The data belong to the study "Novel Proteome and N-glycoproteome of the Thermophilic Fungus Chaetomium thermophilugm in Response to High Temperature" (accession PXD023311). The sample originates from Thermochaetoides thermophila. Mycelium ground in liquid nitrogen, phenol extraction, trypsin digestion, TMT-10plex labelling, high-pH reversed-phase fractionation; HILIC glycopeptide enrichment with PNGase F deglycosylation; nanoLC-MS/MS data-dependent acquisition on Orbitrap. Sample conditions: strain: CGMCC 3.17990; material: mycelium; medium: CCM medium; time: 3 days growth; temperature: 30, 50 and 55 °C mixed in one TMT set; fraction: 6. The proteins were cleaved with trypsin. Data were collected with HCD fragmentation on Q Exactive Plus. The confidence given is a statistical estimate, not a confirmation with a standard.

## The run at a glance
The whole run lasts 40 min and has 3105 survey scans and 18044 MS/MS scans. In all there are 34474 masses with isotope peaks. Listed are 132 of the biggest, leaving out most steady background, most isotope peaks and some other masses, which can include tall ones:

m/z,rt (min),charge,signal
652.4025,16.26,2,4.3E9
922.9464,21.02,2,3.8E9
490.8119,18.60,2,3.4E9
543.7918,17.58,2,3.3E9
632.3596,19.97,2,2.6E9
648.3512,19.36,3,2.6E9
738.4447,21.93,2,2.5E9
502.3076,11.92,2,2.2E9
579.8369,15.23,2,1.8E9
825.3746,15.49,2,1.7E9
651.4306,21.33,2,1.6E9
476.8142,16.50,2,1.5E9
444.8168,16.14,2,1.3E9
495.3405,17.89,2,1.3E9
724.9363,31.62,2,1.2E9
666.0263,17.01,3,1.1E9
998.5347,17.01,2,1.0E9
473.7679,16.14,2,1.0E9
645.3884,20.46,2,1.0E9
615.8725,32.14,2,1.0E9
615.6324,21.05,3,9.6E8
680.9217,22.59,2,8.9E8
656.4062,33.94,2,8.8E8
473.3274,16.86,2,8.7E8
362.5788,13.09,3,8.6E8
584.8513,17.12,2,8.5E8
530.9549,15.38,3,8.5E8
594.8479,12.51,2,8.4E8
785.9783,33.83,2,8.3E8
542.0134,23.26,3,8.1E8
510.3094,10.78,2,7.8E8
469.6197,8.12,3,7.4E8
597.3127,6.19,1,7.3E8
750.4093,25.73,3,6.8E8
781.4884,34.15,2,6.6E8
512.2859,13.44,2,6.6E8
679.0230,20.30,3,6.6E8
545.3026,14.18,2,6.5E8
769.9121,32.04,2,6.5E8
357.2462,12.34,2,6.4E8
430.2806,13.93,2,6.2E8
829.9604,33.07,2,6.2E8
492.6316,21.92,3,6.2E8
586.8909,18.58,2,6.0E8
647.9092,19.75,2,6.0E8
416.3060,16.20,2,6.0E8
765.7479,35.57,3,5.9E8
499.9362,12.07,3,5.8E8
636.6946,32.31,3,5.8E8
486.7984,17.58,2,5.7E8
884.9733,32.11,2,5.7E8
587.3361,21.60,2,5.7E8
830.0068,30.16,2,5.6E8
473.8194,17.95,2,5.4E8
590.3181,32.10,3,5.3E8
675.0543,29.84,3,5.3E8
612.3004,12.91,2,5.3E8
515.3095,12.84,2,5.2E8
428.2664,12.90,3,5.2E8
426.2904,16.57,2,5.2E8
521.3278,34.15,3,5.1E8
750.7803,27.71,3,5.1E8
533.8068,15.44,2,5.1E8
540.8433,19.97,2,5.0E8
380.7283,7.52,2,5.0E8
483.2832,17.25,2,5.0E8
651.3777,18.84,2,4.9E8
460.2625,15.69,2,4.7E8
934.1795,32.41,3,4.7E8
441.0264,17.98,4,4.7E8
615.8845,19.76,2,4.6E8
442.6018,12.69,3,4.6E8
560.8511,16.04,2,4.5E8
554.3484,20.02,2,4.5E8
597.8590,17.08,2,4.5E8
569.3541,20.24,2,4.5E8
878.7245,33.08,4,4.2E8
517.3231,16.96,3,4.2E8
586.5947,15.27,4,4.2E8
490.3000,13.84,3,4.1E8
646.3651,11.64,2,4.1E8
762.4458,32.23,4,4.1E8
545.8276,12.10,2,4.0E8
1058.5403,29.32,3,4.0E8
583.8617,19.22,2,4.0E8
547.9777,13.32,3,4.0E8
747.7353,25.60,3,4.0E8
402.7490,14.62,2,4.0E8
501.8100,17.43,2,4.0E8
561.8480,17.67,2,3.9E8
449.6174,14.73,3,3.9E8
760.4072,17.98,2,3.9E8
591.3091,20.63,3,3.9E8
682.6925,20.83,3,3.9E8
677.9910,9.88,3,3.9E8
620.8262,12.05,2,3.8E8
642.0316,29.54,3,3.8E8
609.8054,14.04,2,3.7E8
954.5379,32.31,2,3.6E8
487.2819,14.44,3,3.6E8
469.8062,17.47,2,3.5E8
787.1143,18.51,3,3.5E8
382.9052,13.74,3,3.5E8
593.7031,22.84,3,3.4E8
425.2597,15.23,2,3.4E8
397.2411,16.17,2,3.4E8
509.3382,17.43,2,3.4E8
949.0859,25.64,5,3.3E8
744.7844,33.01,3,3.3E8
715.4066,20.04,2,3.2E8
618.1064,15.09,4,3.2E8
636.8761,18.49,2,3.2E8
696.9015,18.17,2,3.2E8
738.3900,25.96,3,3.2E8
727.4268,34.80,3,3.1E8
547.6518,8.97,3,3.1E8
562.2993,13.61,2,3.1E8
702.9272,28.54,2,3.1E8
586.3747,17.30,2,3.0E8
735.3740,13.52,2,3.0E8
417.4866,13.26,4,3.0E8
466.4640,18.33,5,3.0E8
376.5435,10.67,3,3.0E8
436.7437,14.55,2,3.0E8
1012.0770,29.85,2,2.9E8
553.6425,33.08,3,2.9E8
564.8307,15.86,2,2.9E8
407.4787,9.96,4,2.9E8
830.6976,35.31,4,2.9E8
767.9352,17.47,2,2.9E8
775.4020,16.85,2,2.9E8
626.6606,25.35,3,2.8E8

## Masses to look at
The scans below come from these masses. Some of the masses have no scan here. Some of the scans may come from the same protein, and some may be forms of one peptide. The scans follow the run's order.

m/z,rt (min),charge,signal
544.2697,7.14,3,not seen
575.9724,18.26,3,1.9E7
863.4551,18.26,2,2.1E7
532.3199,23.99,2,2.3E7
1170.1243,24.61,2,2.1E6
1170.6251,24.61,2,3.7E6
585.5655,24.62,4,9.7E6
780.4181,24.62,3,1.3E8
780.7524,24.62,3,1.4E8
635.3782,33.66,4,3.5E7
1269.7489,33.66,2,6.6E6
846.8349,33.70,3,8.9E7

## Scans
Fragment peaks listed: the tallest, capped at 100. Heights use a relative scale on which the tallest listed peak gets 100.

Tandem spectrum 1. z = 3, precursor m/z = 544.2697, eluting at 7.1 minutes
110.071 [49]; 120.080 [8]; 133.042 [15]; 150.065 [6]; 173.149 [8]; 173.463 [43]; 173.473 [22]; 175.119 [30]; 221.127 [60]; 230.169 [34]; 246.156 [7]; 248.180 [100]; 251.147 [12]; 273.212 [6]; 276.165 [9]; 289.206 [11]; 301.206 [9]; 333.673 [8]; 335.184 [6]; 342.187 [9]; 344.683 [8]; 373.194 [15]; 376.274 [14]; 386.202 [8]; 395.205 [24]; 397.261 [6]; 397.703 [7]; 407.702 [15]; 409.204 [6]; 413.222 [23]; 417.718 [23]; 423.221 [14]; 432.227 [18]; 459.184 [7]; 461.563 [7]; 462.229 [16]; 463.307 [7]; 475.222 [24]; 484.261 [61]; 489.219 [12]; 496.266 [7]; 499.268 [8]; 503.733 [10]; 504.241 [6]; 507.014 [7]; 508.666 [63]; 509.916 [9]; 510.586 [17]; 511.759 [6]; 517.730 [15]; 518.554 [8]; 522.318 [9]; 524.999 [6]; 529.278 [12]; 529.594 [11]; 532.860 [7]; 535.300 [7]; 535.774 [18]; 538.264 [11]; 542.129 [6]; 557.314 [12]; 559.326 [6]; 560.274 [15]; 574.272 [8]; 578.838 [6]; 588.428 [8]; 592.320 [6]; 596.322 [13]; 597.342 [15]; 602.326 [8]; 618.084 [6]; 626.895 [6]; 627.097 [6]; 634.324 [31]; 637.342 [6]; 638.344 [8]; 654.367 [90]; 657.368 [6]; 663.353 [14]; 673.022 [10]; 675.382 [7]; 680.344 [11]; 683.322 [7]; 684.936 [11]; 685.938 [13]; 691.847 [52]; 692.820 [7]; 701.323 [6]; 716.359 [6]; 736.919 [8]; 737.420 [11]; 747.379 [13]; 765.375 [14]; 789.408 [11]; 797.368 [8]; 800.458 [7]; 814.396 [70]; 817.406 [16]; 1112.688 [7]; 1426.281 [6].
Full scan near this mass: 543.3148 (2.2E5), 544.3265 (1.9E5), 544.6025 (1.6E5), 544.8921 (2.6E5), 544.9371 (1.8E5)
Candidate peptides:
1. (tmt)-TFDSHC(cam)GIAHTR (prob. 99%)
From: glutamine--fructose-6-phosphate transaminase (isomerizing) (CTHT_0003740, G0RZP9, Chaetomium thermophilum)
Ions assigned: immonium H 110.071, immonium F 120.080, immonium C(cam) 133.042, y(1)+ 175.119, intact tag 230.169, y(2)+ 276.165, y(7)++ 407.702, b(5)++ 409.204, y(3)+ 413.222, y(4)+ 484.261, b(6)++ 489.219, b(7)++ 517.730, precursor-H2O+++ 538.264, b(8)++ 574.272, y(5)+ 597.342, y(6)-NH3+ 637.342, y(6)+ 654.367, b(4)+ 680.344, a(5)+ 789.408, y(7)-NH3+ 797.368, y(7)+ 814.396, b(5)+ 817.406

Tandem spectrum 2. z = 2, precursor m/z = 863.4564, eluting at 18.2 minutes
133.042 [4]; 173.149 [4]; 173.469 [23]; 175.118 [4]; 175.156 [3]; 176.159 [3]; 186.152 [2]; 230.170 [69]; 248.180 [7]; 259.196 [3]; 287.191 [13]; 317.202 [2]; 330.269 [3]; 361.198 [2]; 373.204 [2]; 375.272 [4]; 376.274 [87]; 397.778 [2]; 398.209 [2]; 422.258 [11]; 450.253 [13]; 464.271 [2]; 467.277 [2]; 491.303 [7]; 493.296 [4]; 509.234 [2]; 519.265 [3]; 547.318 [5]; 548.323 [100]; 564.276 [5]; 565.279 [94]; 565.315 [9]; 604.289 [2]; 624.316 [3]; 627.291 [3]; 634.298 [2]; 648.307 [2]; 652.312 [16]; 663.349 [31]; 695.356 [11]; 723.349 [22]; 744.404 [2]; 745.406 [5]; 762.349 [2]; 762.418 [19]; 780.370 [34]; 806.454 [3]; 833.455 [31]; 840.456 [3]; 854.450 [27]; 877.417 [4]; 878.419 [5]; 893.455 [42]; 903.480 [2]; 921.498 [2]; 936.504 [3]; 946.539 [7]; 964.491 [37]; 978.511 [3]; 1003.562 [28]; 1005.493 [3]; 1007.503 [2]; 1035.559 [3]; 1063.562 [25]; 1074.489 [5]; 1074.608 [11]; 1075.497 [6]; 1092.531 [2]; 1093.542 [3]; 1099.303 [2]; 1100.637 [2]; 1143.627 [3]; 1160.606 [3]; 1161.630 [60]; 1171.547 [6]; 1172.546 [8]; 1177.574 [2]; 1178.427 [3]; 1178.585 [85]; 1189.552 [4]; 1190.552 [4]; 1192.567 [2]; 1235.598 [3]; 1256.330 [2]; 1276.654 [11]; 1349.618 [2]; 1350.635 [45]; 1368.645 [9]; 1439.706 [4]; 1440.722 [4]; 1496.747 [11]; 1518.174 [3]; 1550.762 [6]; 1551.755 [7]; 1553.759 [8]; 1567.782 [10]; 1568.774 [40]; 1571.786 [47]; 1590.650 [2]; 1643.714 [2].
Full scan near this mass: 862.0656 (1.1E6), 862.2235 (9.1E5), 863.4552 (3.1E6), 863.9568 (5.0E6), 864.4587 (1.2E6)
Candidate peptides:
1. (tmt)-GYDSAGLAVDGDK(tmt) (prob. 99%)
From: glutamine--fructose-6-phosphate transaminase (isomerizing) (CTHT_0003740, G0RZP9, Chaetomium thermophilum)
Ions assigned: intact tag 230.170, a(1)+ 259.196, b(1)+ 287.191, y(1)+ 376.274, a(2)+ 422.258, b(2)+ 450.253, y(2)+ 491.303, y(3)+ 548.323, b(3)+ 565.279, a(4)+ 624.316, b(4)-H2O+ 634.298, b(4)+ 652.312, y(4)+ 663.349, a(5)+ 695.356, b(5)+ 723.349, y(5)-H2O+ 744.404, y(5)+ 762.418, b(6)+ 780.370, y(6)+ 833.455, precursor-H2O++ 854.450, b(7)+ 893.455, y(7)+ 946.539, b(8)+ 964.491, y(8)+ 1003.562, a(9)+ 1035.559, b(9)+ 1063.562, y(10)-H2O+ 1143.627, y(10)+ 1161.630, b(10)+ 1178.585, b(11)+ 1235.598, y(11)+ 1276.654, b(12)+ 1350.635, y(12)+ 1439.706

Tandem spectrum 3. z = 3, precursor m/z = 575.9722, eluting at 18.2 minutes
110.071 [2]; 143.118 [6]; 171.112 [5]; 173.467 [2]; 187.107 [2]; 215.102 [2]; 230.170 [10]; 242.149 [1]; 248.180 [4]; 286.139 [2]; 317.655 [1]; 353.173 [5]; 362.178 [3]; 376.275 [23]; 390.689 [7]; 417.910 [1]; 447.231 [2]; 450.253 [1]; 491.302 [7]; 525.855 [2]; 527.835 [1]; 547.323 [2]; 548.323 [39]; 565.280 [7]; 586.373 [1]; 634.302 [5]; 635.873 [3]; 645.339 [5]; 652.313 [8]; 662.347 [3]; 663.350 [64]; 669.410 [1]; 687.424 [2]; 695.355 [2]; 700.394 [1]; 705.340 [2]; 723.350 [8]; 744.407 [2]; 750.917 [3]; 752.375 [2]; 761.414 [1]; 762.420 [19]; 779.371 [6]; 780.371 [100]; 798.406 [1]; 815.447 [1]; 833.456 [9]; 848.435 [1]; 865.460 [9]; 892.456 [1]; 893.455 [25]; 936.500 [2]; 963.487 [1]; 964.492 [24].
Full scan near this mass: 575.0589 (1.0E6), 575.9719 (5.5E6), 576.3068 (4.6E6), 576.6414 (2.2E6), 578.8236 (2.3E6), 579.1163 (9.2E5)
The same neutral mass as scan 2, at another charge and at about the same time. Shared peaks include that scan's b(7)+, b(8)+, y(1)+, y(2)+, y(3)+, y(4)+, y(5)+ and y(6)+.
Candidate peptides:
1. (tmt)-GYDSAGLAVDGDK(tmt) (prob. 99%)
From: glutamine--fructose-6-phosphate transaminase (isomerizing) (CTHT_0003740, G0RZP9, Chaetomium thermophilum)
Ions assigned: internal GL-CO 143.118, internal GL 171.112, internal VD-CO 187.107, internal VD 215.102, intact tag 230.170, internal AGL 242.149, internal AVD 286.139, y(1)+ 376.275, b(2)+ 450.253, y(2)+ 491.302, y(3)+ 548.323, b(3)+ 565.280, b(4)-H2O+ 634.302, y(4)-H2O+ 645.339, b(4)+ 652.313, y(4)+ 663.350, a(5)+ 695.355, b(5)-H2O+ 705.340, b(5)+ 723.350, y(5)-H2O+ 744.407, a(6)+ 752.375, y(5)+ 762.420, b(6)+ 780.371, y(6)-H2O+ 815.447, y(6)+ 833.456, a(7)+ 865.460, b(7)+ 893.455, a(8)+ 936.500, b(8)+ 964.492

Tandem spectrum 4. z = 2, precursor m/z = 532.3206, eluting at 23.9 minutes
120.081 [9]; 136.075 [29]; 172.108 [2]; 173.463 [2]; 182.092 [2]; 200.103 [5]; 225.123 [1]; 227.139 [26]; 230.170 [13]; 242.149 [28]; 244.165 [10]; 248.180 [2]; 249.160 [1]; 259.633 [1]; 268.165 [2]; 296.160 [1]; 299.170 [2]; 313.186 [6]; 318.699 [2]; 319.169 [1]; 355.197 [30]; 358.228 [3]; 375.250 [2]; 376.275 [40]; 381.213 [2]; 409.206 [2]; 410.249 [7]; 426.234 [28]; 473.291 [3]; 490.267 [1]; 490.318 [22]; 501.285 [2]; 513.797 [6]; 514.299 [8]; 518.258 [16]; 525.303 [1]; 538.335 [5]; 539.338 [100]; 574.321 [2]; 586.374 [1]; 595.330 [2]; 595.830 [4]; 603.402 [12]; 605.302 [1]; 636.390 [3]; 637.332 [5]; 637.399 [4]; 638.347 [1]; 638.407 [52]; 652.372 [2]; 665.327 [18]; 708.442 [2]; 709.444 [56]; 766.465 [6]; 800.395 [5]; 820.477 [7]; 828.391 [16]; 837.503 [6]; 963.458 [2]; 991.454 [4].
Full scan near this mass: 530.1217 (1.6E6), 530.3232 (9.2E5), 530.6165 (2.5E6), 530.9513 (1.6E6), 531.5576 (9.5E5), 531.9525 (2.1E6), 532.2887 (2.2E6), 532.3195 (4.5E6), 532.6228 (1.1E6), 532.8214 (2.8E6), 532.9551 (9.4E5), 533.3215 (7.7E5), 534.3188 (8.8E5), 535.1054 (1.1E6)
Candidate peptides:
1. (ac)-ALQAVYK(tmt) (prob. 99%)
From: Uncharacterized protein (CTHT_0054070, G0SBM1, Chaetomium thermophilum)
Ions assigned: immonium Y 136.075, internal QA-CO 172.108, internal QA 200.103, b(2)+ 227.139, intact tag 230.170, internal LQ 242.149, internal QAV 299.170, internal LQA 313.186, b(3)+ 355.197, y(1)+ 376.275, b(4)-NH3+ 409.206, b(4)+ 426.234, b(5)+ 525.303, y(2)+ 539.338, y(3)+ 638.407, y(4)+ 709.444, y(5)-NH3+ 820.477, y(5)+ 837.503

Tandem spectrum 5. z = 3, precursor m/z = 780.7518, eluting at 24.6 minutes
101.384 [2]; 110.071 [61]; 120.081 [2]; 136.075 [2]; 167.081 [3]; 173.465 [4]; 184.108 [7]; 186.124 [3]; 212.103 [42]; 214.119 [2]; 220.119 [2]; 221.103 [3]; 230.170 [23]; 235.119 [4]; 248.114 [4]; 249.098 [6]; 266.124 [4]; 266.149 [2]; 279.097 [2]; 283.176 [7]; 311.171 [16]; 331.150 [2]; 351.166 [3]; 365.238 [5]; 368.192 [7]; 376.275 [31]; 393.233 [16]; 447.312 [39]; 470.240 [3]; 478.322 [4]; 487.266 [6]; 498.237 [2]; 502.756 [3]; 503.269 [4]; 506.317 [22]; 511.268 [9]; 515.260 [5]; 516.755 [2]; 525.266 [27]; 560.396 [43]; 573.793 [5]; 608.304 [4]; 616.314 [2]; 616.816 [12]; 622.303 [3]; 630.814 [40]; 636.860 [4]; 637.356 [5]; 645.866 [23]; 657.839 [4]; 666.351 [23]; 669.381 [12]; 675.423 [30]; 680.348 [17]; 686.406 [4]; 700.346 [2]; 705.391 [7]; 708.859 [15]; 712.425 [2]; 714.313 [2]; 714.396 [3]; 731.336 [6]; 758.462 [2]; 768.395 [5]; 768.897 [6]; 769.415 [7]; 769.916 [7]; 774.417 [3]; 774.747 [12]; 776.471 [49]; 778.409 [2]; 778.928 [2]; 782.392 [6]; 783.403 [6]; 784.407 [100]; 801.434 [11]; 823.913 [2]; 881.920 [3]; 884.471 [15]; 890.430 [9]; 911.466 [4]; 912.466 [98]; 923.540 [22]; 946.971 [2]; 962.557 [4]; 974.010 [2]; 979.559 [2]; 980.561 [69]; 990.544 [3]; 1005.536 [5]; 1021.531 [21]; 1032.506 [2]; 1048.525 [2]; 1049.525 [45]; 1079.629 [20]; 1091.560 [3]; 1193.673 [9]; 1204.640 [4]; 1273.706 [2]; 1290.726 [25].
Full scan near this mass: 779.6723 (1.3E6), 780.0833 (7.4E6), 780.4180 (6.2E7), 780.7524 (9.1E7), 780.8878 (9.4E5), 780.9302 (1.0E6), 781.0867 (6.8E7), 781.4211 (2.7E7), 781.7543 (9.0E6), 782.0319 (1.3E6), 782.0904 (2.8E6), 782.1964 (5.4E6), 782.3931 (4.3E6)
Candidate peptides:
1. (tmt)-YIYDQHPNVGFTDLAK(tmt) with an M+1 precursor (prob. 99%)
From: glutamine--fructose-6-phosphate transaminase (isomerizing) (CTHT_0003740, G0RZP9, Chaetomium thermophilum)
Ions assigned: immonium H 110.071, immonium F 120.081, immonium Y 136.075, internal PN-CO 184.108, internal NV-CO 186.124, internal PN 212.103, internal NV 214.119, intact tag 230.170, internal HP 235.119, internal QH 266.124, internal YD 279.097, internal PNV 311.171, a(1)+ 365.238, internal PNVG 368.192, y(1)+ 376.275, b(1)+ 393.233, y(2)+ 447.312, a(2)+ 478.322, b(2)+ 506.317, internal PNVGF 515.260, b(6)-NH3++ 516.755, b(6)++ 525.266, y(3)+ 560.396, b(7)++ 573.793, b(8)-NH3++ 622.303, b(8)++ 630.814, y(10)-H2O++ 636.860, y(10)-NH3++ 637.356, y(10)++ 645.866, b(3)+ 669.381, y(4)+ 675.423, b(9)++ 680.348, b(10)-NH3++ 700.346, y(11)-H2O++ 705.391, b(10)++ 708.859, y(11)++ 714.396, y(5)-H2O+ 758.462, y(12)-H2O++ 769.415, y(12)-NH3++ 769.916, precursor-H2O+++ 774.417, precursor-NH3+++ 774.747, y(5)+ 776.471, b(11)++ 782.392, b(4)+ 784.407, b(12)-H2O++ 823.913, b(13)-NH3++ 881.920, a(5)+ 884.471, b(13)++ 890.430, b(5)+ 912.466, y(6)+ 923.540, b(14)++ 946.971, y(7)-H2O+ 962.557, y(15)++ 974.010, y(7)+ 980.561, a(6)+ 1021.531, b(6)-NH3+ 1032.506, b(6)+ 1049.525, y(8)+ 1079.629, y(9)+ 1193.673, y(10)-NH3+ 1273.706, y(10)+ 1290.726

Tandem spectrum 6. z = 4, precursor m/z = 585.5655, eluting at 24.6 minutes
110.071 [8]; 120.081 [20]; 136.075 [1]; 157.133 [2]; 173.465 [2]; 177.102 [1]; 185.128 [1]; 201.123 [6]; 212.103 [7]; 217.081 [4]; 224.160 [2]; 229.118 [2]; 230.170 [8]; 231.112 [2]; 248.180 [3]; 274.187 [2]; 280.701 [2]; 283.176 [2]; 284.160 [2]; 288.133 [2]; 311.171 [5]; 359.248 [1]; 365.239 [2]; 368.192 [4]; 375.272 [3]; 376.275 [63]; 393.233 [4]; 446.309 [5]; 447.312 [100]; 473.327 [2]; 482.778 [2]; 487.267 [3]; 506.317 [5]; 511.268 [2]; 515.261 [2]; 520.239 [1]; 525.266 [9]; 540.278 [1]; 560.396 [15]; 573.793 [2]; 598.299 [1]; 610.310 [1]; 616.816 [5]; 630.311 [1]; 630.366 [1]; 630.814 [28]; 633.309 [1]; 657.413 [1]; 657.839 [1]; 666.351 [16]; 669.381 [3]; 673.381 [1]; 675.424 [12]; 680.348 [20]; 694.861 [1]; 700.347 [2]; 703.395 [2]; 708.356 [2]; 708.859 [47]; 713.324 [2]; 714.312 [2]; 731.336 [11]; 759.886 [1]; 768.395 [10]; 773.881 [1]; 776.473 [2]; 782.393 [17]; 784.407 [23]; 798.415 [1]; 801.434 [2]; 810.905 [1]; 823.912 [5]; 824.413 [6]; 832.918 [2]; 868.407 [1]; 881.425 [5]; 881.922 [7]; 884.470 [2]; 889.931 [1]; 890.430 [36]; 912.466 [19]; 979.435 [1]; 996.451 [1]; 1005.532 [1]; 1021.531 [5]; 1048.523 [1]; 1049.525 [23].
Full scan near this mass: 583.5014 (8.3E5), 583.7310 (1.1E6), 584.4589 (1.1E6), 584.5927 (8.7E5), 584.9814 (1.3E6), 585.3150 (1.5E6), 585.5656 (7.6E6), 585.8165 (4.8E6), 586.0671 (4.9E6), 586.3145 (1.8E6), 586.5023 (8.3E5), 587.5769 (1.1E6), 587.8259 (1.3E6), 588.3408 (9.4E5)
Candidate peptides:
1. (tmt)-YIYDQHPNVGFTDLAK(tmt) (prob. 99%)
From: glutamine--fructose-6-phosphate transaminase (isomerizing) (CTHT_0003740, G0RZP9, Chaetomium thermophilum)
Ions assigned: immonium H 110.071, immonium F 120.081, immonium Y 136.075, internal LA-CO 157.133, internal LA 185.128, internal DL-CO 201.123, internal PN 212.103, internal TD 217.081, y(2)++ 224.160, internal DL 229.118, intact tag 230.170, y(3)++ 280.701, internal PNV 311.171, y(1)-NH3+ 359.248, a(1)+ 365.239, internal PNVG 368.192, y(1)+ 376.275, b(1)+ 393.233, y(2)+ 447.312, b(2)+ 506.317, internal PNVGF 515.261, internal IYDQ 520.239, b(6)++ 525.266, y(3)+ 560.396, b(7)++ 573.793, b(8)++ 630.814, y(4)-H2O+ 657.413, b(3)+ 669.381, y(4)+ 675.424, b(9)++ 680.348, b(10)-NH3++ 700.347, b(10)++ 708.859, b(11)-NH3++ 773.881, y(5)+ 776.473, b(11)++ 782.393, b(4)+ 784.407, b(12)-H2O++ 823.912, b(12)-H2O++ isotope 824.413, b(12)++ 832.918, b(13)-H2O++ 881.425, b(13)-NH3++ 881.922, a(5)+ 884.470, b(13)++ 890.430, b(5)+ 912.466, a(6)+ 1021.531, b(6)+ 1049.525

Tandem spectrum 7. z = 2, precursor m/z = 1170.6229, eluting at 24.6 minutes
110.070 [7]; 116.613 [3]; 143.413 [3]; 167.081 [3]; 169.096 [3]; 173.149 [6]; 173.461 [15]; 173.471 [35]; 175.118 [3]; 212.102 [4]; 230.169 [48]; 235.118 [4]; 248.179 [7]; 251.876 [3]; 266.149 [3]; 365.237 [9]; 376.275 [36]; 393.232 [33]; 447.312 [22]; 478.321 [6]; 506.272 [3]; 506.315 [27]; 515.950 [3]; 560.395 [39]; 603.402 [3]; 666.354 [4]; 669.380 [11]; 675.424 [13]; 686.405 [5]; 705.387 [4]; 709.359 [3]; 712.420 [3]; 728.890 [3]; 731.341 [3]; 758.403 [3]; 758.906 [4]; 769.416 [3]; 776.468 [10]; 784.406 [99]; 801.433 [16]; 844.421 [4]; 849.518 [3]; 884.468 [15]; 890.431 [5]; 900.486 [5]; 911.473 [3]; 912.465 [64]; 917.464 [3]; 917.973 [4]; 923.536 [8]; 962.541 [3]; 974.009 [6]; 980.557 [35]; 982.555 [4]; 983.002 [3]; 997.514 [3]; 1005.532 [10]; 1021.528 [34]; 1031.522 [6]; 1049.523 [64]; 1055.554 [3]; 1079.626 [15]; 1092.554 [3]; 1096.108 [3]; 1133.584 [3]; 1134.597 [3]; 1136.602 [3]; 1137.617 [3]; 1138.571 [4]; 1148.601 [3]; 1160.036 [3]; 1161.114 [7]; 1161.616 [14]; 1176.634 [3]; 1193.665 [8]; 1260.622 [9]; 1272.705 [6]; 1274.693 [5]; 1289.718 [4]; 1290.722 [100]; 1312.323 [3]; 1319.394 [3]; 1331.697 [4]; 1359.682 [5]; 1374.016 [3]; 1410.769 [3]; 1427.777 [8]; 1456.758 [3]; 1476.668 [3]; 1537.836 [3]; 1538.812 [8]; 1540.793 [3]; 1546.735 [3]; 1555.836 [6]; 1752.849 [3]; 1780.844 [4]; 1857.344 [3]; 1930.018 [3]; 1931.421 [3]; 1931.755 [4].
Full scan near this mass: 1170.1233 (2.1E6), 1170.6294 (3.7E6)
Candidate peptides:
1. (tmt)-YIYDQHPNVGFTDLAK(tmt) with an M+1 precursor (prob. 99%)
From: glutamine--fructose-6-phosphate transaminase (isomerizing) (CTHT_0003740, G0RZP9, Chaetomium thermophilum)
Ions assigned: immonium H 110.070, internal PN 212.102, intact tag 230.169, internal HP 235.118, a(1)+ 365.237, y(1)+ 376.275, b(1)+ 393.232, y(2)+ 447.312, a(2)+ 478.321, b(2)+ 506.315, y(3)+ 560.395, b(3)+ 669.380, y(4)+ 675.424, y(11)-H2O++ 705.387, y(12)-H2O++ 769.416, y(5)+ 776.468, b(4)+ 784.406, a(5)+ 884.468, b(13)++ 890.431, b(5)+ 912.465, y(14)++ 917.464, y(14)++ isotope 917.973, y(6)+ 923.536, y(7)-H2O+ 962.541, y(15)++ 974.009, y(7)+ 980.557, a(6)+ 1021.528, b(6)+ 1049.523, y(8)+ 1079.626, precursor-H2O++ 1161.114, precursor-NH3++ 1161.616, y(9)-NH3+ 1176.634, y(9)+ 1193.665, b(8)+ 1260.622, y(10)-H2O+ 1272.705, y(10)+ 1290.722, a(9)+ 1331.697, b(9)+ 1359.682, y(11)+ 1427.777, y(12)-H2O+ 1537.836, y(12)-NH3+ 1538.812, b(11)-NH3+ 1546.735, y(12)+ 1555.836

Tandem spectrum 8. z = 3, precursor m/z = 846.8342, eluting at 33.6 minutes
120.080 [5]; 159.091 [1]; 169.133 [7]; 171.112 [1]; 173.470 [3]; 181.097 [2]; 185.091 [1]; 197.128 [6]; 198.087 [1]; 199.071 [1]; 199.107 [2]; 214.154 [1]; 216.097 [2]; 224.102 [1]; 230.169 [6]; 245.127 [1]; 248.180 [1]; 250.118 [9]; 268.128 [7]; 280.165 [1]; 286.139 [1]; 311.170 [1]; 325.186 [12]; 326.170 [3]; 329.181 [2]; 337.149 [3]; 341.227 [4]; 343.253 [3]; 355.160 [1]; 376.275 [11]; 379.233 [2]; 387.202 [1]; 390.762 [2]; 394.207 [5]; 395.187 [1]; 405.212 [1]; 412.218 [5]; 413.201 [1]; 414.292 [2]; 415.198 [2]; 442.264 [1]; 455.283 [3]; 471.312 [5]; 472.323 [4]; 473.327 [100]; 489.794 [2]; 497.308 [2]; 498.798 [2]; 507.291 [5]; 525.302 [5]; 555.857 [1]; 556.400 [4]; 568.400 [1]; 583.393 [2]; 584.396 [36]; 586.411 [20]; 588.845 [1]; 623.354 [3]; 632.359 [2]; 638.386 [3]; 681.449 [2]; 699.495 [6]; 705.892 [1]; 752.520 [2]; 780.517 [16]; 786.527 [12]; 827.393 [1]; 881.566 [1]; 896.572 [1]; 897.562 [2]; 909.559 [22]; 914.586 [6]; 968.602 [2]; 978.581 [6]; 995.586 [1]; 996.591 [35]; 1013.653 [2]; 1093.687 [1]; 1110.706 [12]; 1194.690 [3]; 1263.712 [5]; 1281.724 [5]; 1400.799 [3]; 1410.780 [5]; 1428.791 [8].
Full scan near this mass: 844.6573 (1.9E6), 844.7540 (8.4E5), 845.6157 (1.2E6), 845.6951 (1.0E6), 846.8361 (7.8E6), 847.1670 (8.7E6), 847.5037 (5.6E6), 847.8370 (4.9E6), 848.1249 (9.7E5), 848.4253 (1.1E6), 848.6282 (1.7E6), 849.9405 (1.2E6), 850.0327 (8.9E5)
Candidate peptides:
1. (tmt)-IAGLPVESPTSFPVQSLIPK(tmt) (prob. 99%)
From: Homoserine dehydrogenase (CTHT_0043810, G0S8X8, Chaetomium thermophilum)
Ions assigned: immonium F 120.080, internal PV-CO 169.133, internal GL 171.112, internal PT-H2O 181.097, internal SP 185.091, internal PV 197.128, internal QS-H2O 198.087, internal PT 199.107, internal QS 216.097, intact tag 230.169, internal FP 245.127, internal SPT-H2O 268.128, internal SPT 286.139, internal QSL-H2O 311.170, internal PVQ 325.186, internal PVE 326.170, internal QSL 329.181, b(1)+ 343.253, y(1)+ 376.275, internal PVQS 412.218, internal PVES 413.201, b(2)+ 414.292, internal QSLI 442.264, b(3)+ 471.312, y(2)+ 473.327, internal PVQSL 525.302, y(8)++ 555.857, a(4)+ 556.400, y(3)-H2O+ 568.400, b(4)+ 584.396, y(3)+ 586.411, internal PVQSLI 638.386, b(5)+ 681.449, y(4)+ 699.495, a(6)+ 752.520, b(6)+ 780.517, y(5)+ 786.527, a(7)+ 881.566, y(6)-H2O+ 896.572, y(6)-NH3+ 897.562, b(7)+ 909.559, y(6)+ 914.586, a(8)+ 968.602, b(8)-H2O+ 978.581, b(8)+ 996.591, y(7)+ 1013.653, y(8)-NH3+ 1093.687, y(8)+ 1110.706, b(10)+ 1194.690, b(11)-H2O+ 1263.712, b(11)+ 1281.724, a(12)+ 1400.799, b(12)-H2O+ 1410.780, b(12)+ 1428.791

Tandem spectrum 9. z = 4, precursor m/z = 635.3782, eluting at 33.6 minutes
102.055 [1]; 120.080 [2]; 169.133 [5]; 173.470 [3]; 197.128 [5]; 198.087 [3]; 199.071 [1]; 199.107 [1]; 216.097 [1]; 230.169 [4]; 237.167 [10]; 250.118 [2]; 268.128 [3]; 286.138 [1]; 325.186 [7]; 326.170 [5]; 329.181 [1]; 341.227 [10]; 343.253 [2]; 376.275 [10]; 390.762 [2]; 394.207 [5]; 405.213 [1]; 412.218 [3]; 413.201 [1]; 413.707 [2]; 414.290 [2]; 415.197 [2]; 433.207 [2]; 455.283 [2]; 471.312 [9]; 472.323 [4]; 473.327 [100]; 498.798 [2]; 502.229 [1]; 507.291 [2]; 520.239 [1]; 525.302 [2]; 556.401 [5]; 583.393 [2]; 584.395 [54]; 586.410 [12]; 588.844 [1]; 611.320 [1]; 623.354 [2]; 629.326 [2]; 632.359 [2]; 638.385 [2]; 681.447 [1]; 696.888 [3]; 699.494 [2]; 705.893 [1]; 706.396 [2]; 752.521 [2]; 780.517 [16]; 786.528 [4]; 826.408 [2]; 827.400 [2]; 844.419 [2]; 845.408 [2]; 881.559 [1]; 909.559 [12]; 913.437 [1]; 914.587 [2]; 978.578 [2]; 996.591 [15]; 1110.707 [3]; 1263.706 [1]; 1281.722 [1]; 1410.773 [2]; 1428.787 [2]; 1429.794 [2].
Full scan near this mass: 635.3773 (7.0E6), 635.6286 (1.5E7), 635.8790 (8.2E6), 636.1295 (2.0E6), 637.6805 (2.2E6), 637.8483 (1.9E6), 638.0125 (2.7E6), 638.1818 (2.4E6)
Same neutral mass as scan 8, at another charge and at about the same time. Shared peaks include scan 8's b(12)+, y(1)+, y(2)+, y(3)+, y(4)+, y(5)+, y(6)+ and y(8)+.
Candidate peptides:
1. (tmt)-IAGLPVESPTSFPVQSLIPK(tmt) (prob. 99%)
From: Homoserine dehydrogenase (CTHT_0043810, G0S8X8, Chaetomium thermophilum)
Ions assigned: immonium E 102.055, immonium F 120.080, internal PV-CO 169.133, internal PV 197.128, internal QS-H2O 198.087, internal PT 199.107, internal QS 216.097, intact tag 230.169, y(2)++ 237.167, internal SPT-H2O 268.128, internal SPT 286.138, internal PVQ 325.186, internal PVE 326.170, internal QSL 329.181, b(1)+ 343.253, y(1)+ 376.275, internal PVQS 412.218, internal PVES 413.201, b(2)+ 414.290, internal PTSF 433.207, b(3)+ 471.312, y(2)+ 473.327, internal PVQSL 525.302, a(4)+ 556.401, b(4)+ 584.395, y(3)+ 586.410, internal PTSFPV 629.326, internal PVQSLI 638.385, b(5)+ 681.447, y(4)+ 699.494, a(6)+ 752.521, b(6)+ 780.517, y(5)+ 786.528, a(7)+ 881.559, b(7)+ 909.559, y(6)+ 914.587, b(8)-H2O+ 978.578, b(8)+ 996.591, y(8)+ 1110.707, b(11)-H2O+ 1263.706, b(11)+ 1281.722, b(12)-H2O+ 1410.773, b(12)+ 1428.787, b(12)+ isotope 1429.794

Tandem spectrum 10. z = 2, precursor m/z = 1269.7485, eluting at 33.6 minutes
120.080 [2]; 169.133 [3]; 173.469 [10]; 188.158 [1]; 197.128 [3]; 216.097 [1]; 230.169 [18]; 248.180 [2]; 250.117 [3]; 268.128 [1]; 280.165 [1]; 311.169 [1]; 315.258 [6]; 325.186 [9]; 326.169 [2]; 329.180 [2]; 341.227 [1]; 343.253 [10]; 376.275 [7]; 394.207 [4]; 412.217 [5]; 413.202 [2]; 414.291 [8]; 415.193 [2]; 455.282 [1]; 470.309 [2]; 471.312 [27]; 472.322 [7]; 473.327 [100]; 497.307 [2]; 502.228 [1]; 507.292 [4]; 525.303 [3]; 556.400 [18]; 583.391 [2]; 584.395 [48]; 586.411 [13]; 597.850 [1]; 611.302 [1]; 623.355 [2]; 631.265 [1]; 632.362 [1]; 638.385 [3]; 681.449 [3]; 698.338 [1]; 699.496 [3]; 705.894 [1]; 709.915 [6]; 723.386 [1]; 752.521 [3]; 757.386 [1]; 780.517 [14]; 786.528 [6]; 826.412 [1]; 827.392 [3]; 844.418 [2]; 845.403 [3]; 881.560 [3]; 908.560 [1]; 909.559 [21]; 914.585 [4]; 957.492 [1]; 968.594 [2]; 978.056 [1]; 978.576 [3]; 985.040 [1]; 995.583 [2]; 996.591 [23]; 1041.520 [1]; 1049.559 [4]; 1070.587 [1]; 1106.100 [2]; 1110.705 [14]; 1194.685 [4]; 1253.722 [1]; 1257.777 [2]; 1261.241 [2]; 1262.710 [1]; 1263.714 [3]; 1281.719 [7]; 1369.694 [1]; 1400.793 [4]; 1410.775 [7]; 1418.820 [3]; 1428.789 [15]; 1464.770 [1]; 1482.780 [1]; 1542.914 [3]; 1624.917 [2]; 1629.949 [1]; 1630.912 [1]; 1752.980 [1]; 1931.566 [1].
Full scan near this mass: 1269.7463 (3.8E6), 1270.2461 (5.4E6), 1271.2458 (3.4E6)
Same neutral mass as scan 9, at another charge and at about the same time. Shared peaks include that scan's b(12)+, y(1)+, y(2)+, y(3)+, y(4)+, y(5)+, y(6)+ and y(8)+.
Candidate peptides:
1. (tmt)-IAGLPVESPTSFPVQSLIPK(tmt) (prob. 99%)
From: Homoserine dehydrogenase (CTHT_0043810, G0S8X8, Chaetomium thermophilum)
Ions assigned: immonium F 120.080, internal PV-CO 169.133, internal PV 197.128, internal QS 216.097, intact tag 230.169, internal QSL-H2O 311.169, a(1)+ 315.258, internal PVQ 325.186, internal PVE 326.169, internal QSL 329.180, b(1)+ 343.253, y(1)+ 376.275, internal PVQS 412.217, internal PVES 413.202, b(2)+ 414.291, b(3)+ 471.312, y(2)+ 473.327, internal PVQSL 525.303, a(4)+ 556.400, b(4)+ 584.395, y(3)+ 586.411, internal PVESPT 611.302, internal PVQSLI 638.385, b(5)+ 681.449, y(4)+ 699.496, a(6)+ 752.521, b(6)+ 780.517, y(5)+ 786.528, a(7)+ 881.560, b(7)+ 909.559, y(6)+ 914.585, a(8)+ 968.594, y(16)++ 978.056, b(8)-H2O+ 978.576, b(8)+ 996.591, y(8)+ 1110.705, b(10)+ 1194.685, a(11)+ 1253.722, y(9)+ 1257.777, precursor-NH3++ 1261.241, b(11)-H2O+ 1263.714, b(11)+ 1281.719, a(12)+ 1400.793, b(12)-H2O+ 1410.775, b(12)+ 1428.789, y(12)+ 1542.914, b(14)+ 1624.917, y(13)+ 1629.949, b(15)+ 1752.980

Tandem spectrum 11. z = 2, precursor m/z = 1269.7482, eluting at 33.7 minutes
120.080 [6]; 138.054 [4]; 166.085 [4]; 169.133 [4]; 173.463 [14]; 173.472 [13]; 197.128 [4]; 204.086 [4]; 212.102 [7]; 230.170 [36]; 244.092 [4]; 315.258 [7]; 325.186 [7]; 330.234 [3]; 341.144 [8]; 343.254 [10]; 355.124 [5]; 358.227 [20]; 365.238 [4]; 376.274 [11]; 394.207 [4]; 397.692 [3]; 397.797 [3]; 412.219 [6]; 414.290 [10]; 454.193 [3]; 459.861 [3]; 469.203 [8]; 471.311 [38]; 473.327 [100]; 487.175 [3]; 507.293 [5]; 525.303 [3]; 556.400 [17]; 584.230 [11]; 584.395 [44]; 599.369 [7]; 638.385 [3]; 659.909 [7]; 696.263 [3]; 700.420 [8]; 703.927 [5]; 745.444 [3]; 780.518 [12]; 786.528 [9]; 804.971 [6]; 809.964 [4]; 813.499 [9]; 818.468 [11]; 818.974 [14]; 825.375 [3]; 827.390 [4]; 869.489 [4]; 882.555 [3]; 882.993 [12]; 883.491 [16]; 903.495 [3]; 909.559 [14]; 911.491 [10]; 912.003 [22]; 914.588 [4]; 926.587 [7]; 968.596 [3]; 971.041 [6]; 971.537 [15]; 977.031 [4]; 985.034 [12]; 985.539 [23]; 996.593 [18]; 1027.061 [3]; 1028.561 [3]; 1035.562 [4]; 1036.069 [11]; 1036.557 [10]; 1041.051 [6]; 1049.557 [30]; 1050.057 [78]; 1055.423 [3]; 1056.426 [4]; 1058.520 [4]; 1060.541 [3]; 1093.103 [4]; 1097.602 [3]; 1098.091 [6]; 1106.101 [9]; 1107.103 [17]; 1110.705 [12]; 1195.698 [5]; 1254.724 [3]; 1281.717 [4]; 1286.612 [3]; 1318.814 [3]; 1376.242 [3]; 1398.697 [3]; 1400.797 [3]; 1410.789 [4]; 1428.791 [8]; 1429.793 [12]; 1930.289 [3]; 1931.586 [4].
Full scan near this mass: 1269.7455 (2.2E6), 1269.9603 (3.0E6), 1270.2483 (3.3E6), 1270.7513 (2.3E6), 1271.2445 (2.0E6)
The same precursor as scan 10 and at about the same time. Shared peaks include scan 10's b(8)+, b(11)+, b(12)+, y(1)+, y(2)+, y(5)+, y(6)+ and y(8)+.
Candidate peptides:
1. (tmt)-IAGLPVESPTSFPVQSLIPK(tmt) (prob. 99%)
From: Homoserine dehydrogenase (CTHT_0043810, G0S8X8, Chaetomium thermophilum)
Ions assigned: immonium F 120.080, intact tag 230.170, a(1)+ 315.258, internal PVQ 325.186, b(1)+ 343.254, y(1)+ 376.274, internal PVQS 412.219, b(2)+ 414.290, b(3)+ 471.311, y(2)+ 473.327, internal PVQSL 525.303, a(4)+ 556.400, b(4)+ 584.395, internal PVQSLI 638.385, b(6)+ 780.518, y(5)+ 786.528, b(7)+ 909.559, y(6)+ 914.588, a(8)+ 968.596, b(8)+ 996.593, y(8)+ 1110.705, b(11)+ 1281.717, a(12)+ 1400.797, b(12)-H2O+ 1410.789, b(12)+ 1428.791, b(12)+ isotope 1429.793

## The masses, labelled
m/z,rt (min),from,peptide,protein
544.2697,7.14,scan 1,(tmt)-TFDSHC(cam)GIAHTR,glutamine--fructose-6-phosphate transaminase (isomerizing) (G0RZP9)
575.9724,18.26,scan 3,(tmt)-GYDSAGLAVDGDK(tmt),glutamine--fructose-6-phosphate transaminase (isomerizing) (G0RZP9)
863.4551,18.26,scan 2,(tmt)-GYDSAGLAVDGDK(tmt),glutamine--fructose-6-phosphate transaminase (isomerizing) (G0RZP9)
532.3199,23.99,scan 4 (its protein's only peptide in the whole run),(ac)-ALQAVYK(tmt),Uncharacterized protein (G0SBM1) (rests on one peptide)
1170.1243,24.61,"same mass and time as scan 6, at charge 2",(tmt)-YIYDQHPNVGFTDLAK(tmt),glutamine--fructose-6-phosphate transaminase (isomerizing) (G0RZP9)
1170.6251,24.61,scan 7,(tmt)-YIYDQHPNVGFTDLAK(tmt) with an M+1 precursor,glutamine--fructose-6-phosphate transaminase (isomerizing) (G0RZP9)
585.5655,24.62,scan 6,(tmt)-YIYDQHPNVGFTDLAK(tmt),glutamine--fructose-6-phosphate transaminase (isomerizing) (G0RZP9)
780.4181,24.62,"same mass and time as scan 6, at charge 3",(tmt)-YIYDQHPNVGFTDLAK(tmt),glutamine--fructose-6-phosphate transaminase (isomerizing) (G0RZP9)
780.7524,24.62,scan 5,(tmt)-YIYDQHPNVGFTDLAK(tmt) with an M+1 precursor,glutamine--fructose-6-phosphate transaminase (isomerizing) (G0RZP9)
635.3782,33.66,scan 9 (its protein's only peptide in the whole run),(tmt)-IAGLPVESPTSFPVQSLIPK(tmt),Homoserine dehydrogenase (G0S8X8) (rests on one peptide)
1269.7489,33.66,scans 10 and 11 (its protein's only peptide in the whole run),(tmt)-IAGLPVESPTSFPVQSLIPK(tmt),Homoserine dehydrogenase (G0S8X8) (rests on one peptide)
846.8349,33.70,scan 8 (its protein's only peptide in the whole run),(tmt)-IAGLPVESPTSFPVQSLIPK(tmt),Homoserine dehydrogenase (G0S8X8) (rests on one peptide)

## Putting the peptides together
- Scans 1, 2, 3, 5, 6 and 7: 3 peptides of glutamine--fructose-6-phosphate transaminase (isomerizing) (CTHT_0003740, G0RZP9, Chaetomium thermophilum). These scans cover residues 83-95, 125-136 and 199-214 of its 752 residues.